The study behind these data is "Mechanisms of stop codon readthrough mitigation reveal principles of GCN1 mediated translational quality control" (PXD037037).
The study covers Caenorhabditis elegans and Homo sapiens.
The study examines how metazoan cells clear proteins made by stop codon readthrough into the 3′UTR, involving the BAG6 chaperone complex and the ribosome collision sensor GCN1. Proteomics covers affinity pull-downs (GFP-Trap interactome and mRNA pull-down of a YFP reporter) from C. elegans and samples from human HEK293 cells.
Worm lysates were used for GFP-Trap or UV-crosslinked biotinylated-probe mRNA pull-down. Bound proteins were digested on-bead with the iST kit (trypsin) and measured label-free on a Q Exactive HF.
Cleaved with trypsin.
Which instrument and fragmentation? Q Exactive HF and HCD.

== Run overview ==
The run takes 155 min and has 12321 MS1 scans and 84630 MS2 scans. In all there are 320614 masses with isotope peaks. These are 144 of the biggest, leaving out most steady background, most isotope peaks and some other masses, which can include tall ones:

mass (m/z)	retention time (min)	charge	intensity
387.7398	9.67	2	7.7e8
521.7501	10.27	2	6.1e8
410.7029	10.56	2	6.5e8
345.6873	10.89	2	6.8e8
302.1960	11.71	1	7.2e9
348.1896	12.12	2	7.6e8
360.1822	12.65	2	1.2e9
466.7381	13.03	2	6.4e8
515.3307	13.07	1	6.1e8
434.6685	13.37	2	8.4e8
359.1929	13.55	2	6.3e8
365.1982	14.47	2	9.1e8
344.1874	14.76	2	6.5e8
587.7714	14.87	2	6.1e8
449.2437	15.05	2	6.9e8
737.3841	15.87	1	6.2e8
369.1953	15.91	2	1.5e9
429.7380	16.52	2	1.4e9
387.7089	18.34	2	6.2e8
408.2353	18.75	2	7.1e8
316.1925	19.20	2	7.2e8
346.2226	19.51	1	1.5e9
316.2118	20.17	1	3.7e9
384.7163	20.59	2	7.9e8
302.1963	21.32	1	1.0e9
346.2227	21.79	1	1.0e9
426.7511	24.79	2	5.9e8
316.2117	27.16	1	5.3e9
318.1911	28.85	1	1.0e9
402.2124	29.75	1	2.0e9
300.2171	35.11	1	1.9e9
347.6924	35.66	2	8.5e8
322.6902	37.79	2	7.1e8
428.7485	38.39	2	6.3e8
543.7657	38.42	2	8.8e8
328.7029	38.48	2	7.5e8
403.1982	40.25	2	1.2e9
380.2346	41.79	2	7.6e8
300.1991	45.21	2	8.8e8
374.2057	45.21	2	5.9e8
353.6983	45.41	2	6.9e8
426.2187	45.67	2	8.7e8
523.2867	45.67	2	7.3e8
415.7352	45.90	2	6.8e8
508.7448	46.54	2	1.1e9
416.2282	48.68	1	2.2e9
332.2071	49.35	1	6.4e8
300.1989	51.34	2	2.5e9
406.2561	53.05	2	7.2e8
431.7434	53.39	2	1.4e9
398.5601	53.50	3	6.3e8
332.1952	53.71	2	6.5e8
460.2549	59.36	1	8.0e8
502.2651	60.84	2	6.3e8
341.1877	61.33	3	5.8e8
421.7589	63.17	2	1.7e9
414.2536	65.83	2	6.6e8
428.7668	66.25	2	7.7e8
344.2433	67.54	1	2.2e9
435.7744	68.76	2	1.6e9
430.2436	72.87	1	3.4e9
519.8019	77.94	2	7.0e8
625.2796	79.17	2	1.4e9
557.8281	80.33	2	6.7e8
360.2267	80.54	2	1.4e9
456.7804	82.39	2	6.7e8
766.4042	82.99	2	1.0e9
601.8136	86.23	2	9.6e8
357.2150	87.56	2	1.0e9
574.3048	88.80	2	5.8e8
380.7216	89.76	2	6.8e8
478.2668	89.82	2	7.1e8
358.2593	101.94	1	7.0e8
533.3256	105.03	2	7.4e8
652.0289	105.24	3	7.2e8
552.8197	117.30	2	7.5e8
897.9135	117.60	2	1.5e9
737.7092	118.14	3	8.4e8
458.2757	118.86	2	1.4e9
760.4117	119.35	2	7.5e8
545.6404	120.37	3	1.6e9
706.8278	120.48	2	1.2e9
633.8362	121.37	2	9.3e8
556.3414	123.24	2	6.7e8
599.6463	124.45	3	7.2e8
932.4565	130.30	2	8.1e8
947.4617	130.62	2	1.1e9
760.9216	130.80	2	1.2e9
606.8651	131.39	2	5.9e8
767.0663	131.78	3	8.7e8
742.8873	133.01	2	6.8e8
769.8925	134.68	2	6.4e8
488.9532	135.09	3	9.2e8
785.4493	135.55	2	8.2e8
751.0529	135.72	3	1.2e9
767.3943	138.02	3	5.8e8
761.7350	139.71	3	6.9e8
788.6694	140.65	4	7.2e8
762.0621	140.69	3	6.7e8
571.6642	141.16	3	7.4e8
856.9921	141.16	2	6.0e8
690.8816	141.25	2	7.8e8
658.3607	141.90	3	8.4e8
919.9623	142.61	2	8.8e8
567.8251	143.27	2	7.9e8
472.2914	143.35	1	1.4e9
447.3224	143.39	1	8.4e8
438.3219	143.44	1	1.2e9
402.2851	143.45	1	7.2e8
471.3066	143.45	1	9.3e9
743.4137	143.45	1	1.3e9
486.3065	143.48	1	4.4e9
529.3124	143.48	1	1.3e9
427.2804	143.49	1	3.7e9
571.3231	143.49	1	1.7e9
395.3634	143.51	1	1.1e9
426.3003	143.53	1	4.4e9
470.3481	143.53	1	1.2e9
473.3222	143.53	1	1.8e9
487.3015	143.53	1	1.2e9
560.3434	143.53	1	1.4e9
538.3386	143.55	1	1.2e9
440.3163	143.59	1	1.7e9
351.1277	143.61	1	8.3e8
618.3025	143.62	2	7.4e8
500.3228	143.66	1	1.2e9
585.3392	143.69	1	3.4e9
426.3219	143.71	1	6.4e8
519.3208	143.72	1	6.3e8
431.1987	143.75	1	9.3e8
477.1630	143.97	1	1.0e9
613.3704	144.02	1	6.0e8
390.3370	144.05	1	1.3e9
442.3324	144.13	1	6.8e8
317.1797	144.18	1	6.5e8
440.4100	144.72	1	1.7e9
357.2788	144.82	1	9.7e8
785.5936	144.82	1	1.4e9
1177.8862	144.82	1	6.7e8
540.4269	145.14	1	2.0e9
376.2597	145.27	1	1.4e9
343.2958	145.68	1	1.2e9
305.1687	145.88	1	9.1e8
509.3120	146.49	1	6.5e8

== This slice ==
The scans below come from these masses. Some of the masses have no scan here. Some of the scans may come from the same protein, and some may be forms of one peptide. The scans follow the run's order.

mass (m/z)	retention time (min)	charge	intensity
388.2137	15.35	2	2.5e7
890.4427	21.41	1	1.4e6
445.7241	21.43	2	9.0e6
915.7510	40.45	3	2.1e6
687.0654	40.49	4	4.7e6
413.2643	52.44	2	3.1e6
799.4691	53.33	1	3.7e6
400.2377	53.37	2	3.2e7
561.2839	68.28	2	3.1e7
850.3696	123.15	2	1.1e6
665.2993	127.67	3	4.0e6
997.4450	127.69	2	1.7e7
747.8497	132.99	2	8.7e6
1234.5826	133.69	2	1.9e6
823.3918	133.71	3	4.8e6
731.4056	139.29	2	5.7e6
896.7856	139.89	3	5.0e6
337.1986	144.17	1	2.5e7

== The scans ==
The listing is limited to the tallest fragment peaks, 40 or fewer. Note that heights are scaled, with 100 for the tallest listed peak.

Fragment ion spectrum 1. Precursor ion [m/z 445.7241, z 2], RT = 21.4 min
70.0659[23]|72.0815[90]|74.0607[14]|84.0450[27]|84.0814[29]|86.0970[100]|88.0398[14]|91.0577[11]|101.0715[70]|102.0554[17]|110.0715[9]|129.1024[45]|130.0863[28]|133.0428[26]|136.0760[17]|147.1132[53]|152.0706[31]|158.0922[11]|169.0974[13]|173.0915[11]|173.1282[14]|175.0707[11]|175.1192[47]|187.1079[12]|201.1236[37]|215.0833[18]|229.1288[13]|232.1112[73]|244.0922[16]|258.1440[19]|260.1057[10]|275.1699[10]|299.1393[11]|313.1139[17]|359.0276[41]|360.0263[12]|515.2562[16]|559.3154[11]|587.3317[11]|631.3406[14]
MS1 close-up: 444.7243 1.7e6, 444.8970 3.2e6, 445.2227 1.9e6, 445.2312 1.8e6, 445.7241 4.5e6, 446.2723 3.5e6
Assigned peaks: y1 (147.11), y2 (275.17), y5 (631.34), b2 (260.11), y1-H2O (129.10), y1-NH3 (130.09), y2-NH3 (258.14), a1 (133.04), a2 (232.11), immonium V (72.08), immonium E-H2O (84.05), immonium K-NH3 (84.08), immonium L/I (86.10), immonium Q (101.07), immonium E (102.06)
Interpretation: C[Carbamidomethyl]VENLQK
Assignment confidence: highly likely, 90%
Source protein: RRM domain-containing protein (sup-46, Q9XVS2)

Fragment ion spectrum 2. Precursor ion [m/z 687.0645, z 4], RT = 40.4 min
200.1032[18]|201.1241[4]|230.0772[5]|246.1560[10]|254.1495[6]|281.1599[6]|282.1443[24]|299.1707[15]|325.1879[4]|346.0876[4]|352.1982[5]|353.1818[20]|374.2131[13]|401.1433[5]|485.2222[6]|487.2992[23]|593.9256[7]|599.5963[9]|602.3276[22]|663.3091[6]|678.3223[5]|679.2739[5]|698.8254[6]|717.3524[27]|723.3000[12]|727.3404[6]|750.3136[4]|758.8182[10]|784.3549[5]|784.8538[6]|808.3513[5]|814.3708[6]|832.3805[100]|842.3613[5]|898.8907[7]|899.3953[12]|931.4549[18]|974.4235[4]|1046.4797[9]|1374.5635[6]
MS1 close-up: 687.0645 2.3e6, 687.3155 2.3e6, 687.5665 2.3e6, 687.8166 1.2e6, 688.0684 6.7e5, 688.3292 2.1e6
Assigned peaks: y2 (246.16), y3 (374.21), y4 (487.30), y5 (602.33), y6 (717.35), y7 (832.38), y8 (931.45), y9 (1046.48), b2 (200.10), b3 (299.17), y7-H2O (814.37), y16-NH3(2+) (750.31), b3-H2O (281.16), b3-NH3 (282.14), b4-H2O (352.20), b4-NH3 (353.18), b17-H2O(2+) (663.31), b18-H2O(2+) (698.83), b19-H2O(2+) (727.34), b21-H2O(2+) (784.35), b21-NH3(2+) (784.85), b23-H2O(2+) (898.89), b23-NH3(2+) (899.40), int(ND) (230.08), int(DDD) (346.09)
Interpretation: QAVAAGGSGGAHHGAGGAGGGNDVDDDLQAR
Assignment confidence: highly likely, 90%
Source protein: Charged multivesicular body protein 2a (vps-2, Q9U2F6)

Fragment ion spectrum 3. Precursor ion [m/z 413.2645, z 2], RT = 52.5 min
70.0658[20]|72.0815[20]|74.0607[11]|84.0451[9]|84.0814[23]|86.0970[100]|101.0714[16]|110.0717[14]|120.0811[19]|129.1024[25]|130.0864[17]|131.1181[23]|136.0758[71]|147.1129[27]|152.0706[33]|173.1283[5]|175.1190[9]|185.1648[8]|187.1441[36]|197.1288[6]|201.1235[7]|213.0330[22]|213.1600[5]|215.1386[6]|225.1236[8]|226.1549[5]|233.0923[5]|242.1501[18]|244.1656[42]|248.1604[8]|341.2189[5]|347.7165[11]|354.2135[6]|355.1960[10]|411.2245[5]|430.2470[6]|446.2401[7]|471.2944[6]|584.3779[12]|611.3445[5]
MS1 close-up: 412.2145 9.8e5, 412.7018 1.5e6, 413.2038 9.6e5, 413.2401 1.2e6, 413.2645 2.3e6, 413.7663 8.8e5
Assigned peaks: y1 (147.11), y2 (244.17), y4 (471.29), y5 (584.38), b2 (242.15), y1-H2O (129.10), y1-NH3 (130.09), y2-H2O (226.15), y3-H2O (354.21), y3-NH3 (355.20), b2-NH3 (225.12), int(IV-CO) (185.16), int(IV) (213.16), int(QIV) (341.22), immonium P (70.07), immonium V (72.08), immonium Q-NH3 (84.05), immonium K-NH3 (84.08), immonium L/I (86.10), immonium Q (101.07)
Interpretation: LQIVQPK
Assignment confidence: more likely than not, 70%
Source protein: Epoxide hydrolase 2 (ceeh-2, G5EDL5), if the peptide is right

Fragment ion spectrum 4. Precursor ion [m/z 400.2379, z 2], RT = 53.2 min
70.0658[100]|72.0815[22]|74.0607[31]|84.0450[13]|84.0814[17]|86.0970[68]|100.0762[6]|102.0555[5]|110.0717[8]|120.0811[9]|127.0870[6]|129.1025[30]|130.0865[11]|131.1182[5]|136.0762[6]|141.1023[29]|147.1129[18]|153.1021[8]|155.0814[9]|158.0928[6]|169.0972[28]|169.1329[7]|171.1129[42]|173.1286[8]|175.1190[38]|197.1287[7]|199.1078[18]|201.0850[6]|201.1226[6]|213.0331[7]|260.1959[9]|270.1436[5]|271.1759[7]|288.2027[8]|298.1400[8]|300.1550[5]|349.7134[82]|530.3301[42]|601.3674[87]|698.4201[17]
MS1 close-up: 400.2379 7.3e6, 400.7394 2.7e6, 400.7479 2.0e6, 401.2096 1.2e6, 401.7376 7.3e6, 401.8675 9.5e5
Assigned peaks: y1 (175.12), y2 (288.20), y4 (530.33), y5 (601.37), y6 (698.42), y6(2+) (349.71), b2 (199.11), b3 (270.14), y1-NH3 (158.09), y2-NH3 (271.18), a1 (74.06), a2 (171.11), int(PA-CO) (141.10), int(PA) (169.10), int(AE) (201.09), int(PAE) (298.14), immonium P (70.07), immonium E-H2O (84.05), immonium L/I (86.10), immonium E (102.06)
Interpretation: TPAELLR
Assignment confidence: almost certain, 98%
Source protein: Charged multivesicular body protein 2a (vps-2, Q9U2F6)

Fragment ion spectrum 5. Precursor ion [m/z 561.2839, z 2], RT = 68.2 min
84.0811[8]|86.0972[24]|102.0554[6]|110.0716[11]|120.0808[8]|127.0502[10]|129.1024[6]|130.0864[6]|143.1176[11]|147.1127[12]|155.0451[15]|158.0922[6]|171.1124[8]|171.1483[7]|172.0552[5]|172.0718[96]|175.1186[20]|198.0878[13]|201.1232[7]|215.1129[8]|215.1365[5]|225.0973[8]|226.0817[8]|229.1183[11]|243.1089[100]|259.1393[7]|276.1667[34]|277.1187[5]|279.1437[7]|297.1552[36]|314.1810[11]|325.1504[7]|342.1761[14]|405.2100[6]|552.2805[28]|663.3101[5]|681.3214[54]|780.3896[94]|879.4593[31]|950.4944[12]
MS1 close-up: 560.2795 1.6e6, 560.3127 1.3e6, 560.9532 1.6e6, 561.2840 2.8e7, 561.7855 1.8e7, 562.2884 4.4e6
Assigned peaks: y1 (175.12), y2 (276.17), y3 (405.21), y4 (552.28), y5 (681.32), y6 (780.39), y7 (879.46), y8 (950.49), b2 (172.07), b3 (243.11), b4 (342.18), y1-NH3 (158.09), y2-NH3 (259.14), y5-H2O (663.31), b2-NH3 (155.05), b3-H2O (225.10), b3-NH3 (226.08), b4-NH3 (325.15), a3 (215.11), a4 (314.18), int(AV-CO) (143.12), int(AV) (171.11), int(VE-CO) (201.12), int(VE) (229.12), int(EF) (277.12), immonium E (102.06), immonium F (120.08)
Interpretation: GNAVVEFETR
Assignment confidence: almost certain, 99%
Source protein: RRM domain-containing protein (sup-46, Q9XVS2)

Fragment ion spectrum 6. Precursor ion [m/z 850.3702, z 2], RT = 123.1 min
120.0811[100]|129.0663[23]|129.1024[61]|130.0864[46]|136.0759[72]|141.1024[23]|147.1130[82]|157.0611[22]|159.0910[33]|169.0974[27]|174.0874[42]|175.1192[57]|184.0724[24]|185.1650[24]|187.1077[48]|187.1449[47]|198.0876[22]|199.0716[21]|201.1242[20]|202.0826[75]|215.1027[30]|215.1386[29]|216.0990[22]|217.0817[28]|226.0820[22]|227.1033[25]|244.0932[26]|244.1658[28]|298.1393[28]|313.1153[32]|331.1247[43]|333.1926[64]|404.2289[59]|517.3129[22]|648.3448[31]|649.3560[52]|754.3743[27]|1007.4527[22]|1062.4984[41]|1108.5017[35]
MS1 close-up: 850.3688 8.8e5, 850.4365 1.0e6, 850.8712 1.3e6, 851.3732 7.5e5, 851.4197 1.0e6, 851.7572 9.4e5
Assigned peaks: y1 (147.11), y2 (333.19), y3 (404.23), y4 (517.31), y8 (1007.45), y9 (1108.50), b2 (202.08), b3 (331.12), y1-H2O (129.10), y1-NH3 (130.09), b2-H2O (184.07), b3-H2O (313.12), a2 (174.09), int(SE-H2O) (199.07), int(EN-CO) (216.10), int(SE) (217.08), int(EN-H2O) (226.08), int(EN) (244.09), immonium F (120.08), immonium W (159.09)
Interpretation: NSENFTDEDMLAWK
Assignment confidence: almost certain, 99%
Source protein: Epoxide hydrolase 2 (ceeh-2, G5EDL5)

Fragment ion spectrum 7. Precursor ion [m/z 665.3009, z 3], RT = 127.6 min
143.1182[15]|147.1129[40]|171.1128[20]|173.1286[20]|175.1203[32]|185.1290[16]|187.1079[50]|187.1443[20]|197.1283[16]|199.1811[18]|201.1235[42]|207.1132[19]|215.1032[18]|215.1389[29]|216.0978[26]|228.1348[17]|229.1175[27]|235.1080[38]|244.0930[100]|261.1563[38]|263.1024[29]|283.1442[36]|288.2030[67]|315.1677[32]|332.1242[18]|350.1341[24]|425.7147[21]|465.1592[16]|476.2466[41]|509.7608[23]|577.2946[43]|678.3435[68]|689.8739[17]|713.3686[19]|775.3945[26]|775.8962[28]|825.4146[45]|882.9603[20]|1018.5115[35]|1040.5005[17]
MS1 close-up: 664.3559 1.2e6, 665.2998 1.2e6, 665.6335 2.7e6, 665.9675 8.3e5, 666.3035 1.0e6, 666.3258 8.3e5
Assigned peaks: y1 (147.11), y2 (261.16), y4 (476.25), y5 (577.29), y6 (678.34), y7 (825.41), y9 (1040.50), b3 (244.09), a3 (216.10), int(DSF-H2O) (332.12), int(DSF) (350.13), int(DSFD) (465.16)
Interpretation: GADVDSFDFSQFTTSQNK
Assignment confidence: highly likely, 90%
Source protein: Serine carboxypeptidase ctsa-3.1 (ctsa-3.1, P52716)

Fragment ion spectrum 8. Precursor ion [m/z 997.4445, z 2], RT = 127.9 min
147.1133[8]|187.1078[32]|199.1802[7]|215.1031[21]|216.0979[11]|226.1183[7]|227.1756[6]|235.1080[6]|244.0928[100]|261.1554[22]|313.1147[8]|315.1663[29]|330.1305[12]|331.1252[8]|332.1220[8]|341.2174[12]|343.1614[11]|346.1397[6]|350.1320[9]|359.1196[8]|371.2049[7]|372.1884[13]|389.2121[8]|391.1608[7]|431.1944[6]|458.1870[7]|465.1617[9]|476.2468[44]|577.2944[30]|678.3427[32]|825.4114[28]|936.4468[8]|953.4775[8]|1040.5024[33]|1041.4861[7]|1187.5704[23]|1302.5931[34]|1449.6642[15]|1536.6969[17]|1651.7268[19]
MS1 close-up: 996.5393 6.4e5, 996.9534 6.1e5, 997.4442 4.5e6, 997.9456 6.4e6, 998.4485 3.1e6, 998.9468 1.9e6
The same neutral mass as scan 7, at another charge and at about the same time. The peaks in common include that scan's b3, y1, y2, y4, y5, y6, y7 and y9.
Assigned peaks: y1 (147.11), y2 (261.16), y3 (389.21), y4 (476.25), y5 (577.29), y6 (678.34), y7 (825.41), y8 (953.48), y9 (1040.50), y10 (1187.57), y11 (1302.59), y12 (1449.66), y13 (1536.70), y14 (1651.73), b3 (244.09), b4 (343.16), b5 (458.19), y3-H2O (371.20), y3-NH3 (372.19), y8-NH3 (936.45), a3 (216.10), a4 (315.17), int(DV-CO) (187.11), int(DV) (215.10), int(SF) (235.11), int(DVD) (330.13), int(DSF-H2O) (332.12), int(DSF) (350.13), int(DSFD) (465.16)
Interpretation: GADVDSFDFSQFTTSQNK
Assignment confidence: almost certain, 99%
Source protein: Serine carboxypeptidase ctsa-3.1 (ctsa-3.1, P52716)

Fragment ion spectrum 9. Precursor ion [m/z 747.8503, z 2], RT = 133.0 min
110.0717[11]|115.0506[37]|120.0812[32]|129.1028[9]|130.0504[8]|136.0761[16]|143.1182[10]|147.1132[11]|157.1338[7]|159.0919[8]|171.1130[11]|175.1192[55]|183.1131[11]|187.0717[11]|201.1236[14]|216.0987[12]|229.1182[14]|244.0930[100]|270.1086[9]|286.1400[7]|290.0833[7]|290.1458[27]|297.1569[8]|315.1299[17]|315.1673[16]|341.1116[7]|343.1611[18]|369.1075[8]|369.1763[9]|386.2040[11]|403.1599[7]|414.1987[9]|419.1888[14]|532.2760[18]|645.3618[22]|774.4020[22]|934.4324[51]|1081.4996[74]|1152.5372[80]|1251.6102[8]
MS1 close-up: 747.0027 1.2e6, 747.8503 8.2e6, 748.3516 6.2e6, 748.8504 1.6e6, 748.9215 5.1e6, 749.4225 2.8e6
Assigned peaks: y1 (175.12), y2 (290.15), y3 (419.19), y4 (532.28), y5 (645.36), y6 (774.40), y7 (934.43), y8 (1081.50), y9 (1152.54), y10 (1251.61), b2 (115.05), b3 (244.09), b4 (343.16), b5 (414.20), a3 (216.10), a4 (315.17), a5 (386.20), int(VA-CO) (143.12), int(VA) (171.11), int(GE) (187.07), int(EV-CO) (201.12), int(EV) (229.12), int(GEV) (286.14), int(C[Carbamidomethyl]E) (290.08), immonium F (120.08)
Interpretation: GGEVAFC[Carbamidomethyl]ELLEDR
Assignment confidence: almost certain, 99%
Source protein: RRM domain-containing protein (sup-46, Q9XVS2)

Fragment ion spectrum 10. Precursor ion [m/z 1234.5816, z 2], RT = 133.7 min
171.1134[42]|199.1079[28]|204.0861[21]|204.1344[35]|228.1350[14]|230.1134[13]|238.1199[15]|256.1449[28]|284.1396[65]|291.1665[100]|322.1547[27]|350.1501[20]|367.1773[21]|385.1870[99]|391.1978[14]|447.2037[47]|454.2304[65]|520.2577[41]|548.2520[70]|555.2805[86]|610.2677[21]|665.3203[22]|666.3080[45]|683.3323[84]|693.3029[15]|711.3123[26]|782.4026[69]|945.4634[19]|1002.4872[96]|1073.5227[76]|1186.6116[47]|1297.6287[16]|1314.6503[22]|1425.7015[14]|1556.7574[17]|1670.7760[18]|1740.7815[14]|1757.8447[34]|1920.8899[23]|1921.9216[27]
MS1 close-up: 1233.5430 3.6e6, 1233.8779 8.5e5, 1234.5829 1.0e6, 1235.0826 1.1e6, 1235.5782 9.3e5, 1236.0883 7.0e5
Assigned peaks: y2 (204.13), y3 (291.17), y4 (454.23), y5 (555.28), y6 (683.33), y7 (782.40), y8 (945.46), y9 (1002.49), y10 (1073.52), y11 (1186.61), y12 (1314.65), y14 (1556.76), y16 (1757.84), y17 (1920.89), b2 (199.11), b3 (385.19), b4 (548.25), b5 (711.31), y6-H2O (665.32), y6-NH3 (666.31), y12-NH3 (1297.63), y13-NH3 (1425.70), b3-H2O (367.18), b5-H2O (693.30), a2 (171.11), a4 (520.26), int(VQ) (228.14), int(QT) (230.11), int(PW-CO) (256.14), int(PW) (284.14), int(WY-CO) (322.15), int(WY) (350.15), int(YVQ) (391.20), int(PWY) (447.20), int(PWYY) (610.27)
Interpretation: TPWYYSNNQQLAGYVQTYSGK
Assignment confidence: almost certain, 99%
Source protein: Serine carboxypeptidase ctsa-3.1 (ctsa-3.1, P52716)

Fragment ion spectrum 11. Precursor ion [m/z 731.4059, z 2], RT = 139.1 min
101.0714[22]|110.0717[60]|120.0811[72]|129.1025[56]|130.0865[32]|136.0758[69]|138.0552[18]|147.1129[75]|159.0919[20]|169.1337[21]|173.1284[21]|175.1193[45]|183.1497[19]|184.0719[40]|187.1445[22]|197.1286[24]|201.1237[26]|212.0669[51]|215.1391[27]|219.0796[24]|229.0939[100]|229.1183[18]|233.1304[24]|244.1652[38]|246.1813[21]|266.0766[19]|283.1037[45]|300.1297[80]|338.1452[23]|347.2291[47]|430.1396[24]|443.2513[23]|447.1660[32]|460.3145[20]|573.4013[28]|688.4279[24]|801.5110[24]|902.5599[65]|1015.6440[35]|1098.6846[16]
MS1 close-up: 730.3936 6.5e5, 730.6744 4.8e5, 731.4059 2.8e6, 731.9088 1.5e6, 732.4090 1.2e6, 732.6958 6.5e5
Assigned peaks: y1 (147.11), y2 (246.18), y3 (347.23), y4 (460.31), y5 (573.40), y6 (688.43), y7 (801.51), y8 (902.56), y9 (1015.64), b2 (229.09), b3 (300.13), b4 (447.17), y1-H2O (129.10), y1-NH3 (130.09), y10-CH4SO (1098.68), b2-NH3 (212.07), b3-NH3 (283.10), b4-NH3 (430.14), int(TV-CO) (173.13), int(IT-CO) (187.14), int(IT-H2O) (197.13), int(TV) (201.12), int(IT) (215.14), int(AM[Oxidation]) (219.08), int(ID) (229.12), int(ITID) (443.25)
Interpretation: NNAM[Oxidation]ITIDLLTVK
Assignment confidence: almost certain, 99%
Source protein: Serine carboxypeptidase ctsa-3.1 (ctsa-3.1, P52716)

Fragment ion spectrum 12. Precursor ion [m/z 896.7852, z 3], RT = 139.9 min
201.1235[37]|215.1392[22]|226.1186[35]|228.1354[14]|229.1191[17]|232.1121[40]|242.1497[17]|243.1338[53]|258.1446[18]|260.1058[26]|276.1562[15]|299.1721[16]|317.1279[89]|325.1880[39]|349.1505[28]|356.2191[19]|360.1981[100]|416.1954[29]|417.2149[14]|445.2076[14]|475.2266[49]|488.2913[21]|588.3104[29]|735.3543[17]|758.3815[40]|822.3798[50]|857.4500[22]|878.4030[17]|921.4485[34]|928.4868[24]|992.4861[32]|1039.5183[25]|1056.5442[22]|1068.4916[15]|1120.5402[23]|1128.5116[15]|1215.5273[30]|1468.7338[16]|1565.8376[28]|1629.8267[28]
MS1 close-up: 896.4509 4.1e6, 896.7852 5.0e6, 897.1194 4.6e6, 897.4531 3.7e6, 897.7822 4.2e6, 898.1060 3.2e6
Assigned peaks: no ion series assigned
Interpretation: none found

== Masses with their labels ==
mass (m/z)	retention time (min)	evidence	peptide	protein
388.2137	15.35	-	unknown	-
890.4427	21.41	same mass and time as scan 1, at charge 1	C[Carbamidomethyl]VENLQK	sup-46
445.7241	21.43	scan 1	C[Carbamidomethyl]VENLQK	sup-46
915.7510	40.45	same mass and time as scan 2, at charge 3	QAVAAGGSGGAHHGAGGAGGGNDVDDDLQAR	vps-2
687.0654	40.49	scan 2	QAVAAGGSGGAHHGAGGAGGGNDVDDDLQAR	vps-2
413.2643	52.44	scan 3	LQIVQPK (uncertain)	ceeh-2, if the peptide is right
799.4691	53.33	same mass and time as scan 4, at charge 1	TPAELLR	vps-2
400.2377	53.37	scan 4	TPAELLR	vps-2
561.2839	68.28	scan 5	GNAVVEFETR	sup-46
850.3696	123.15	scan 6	NSENFTDEDMLAWK	ceeh-2
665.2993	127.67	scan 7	GADVDSFDFSQFTTSQNK	ctsa-3.1
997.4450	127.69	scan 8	GADVDSFDFSQFTTSQNK	ctsa-3.1
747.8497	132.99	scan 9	GGEVAFC[Carbamidomethyl]ELLEDR	sup-46
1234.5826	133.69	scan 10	TPWYYSNNQQLAGYVQTYSGK	ctsa-3.1
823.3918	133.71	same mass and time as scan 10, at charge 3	TPWYYSNNQQLAGYVQTYSGK	ctsa-3.1
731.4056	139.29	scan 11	NNAM[Oxidation]ITIDLLTVK	ctsa-3.1
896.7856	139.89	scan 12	unknown	-
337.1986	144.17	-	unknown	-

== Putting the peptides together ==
- Scans 1, 5 and 9: 3 peptides of RRM domain-containing protein (sup-46, Q9XVS2). These scans cover residues 69-81, 87-96 and 102-108 of its 454 residues.
- Scans 2 and 4: 2 peptides of Charged multivesicular body protein 2a (vps-2, Q9U2F6). These scans cover residues 10-16 and 200-230 of its 237 residues.
- Scans 7, 8, 10 and 11: 3 peptides of Serine carboxypeptidase ctsa-3.1 (ctsa-3.1, P52716). These scans cover residues 245-262, 468-488 and 491-503 of its 574 residues.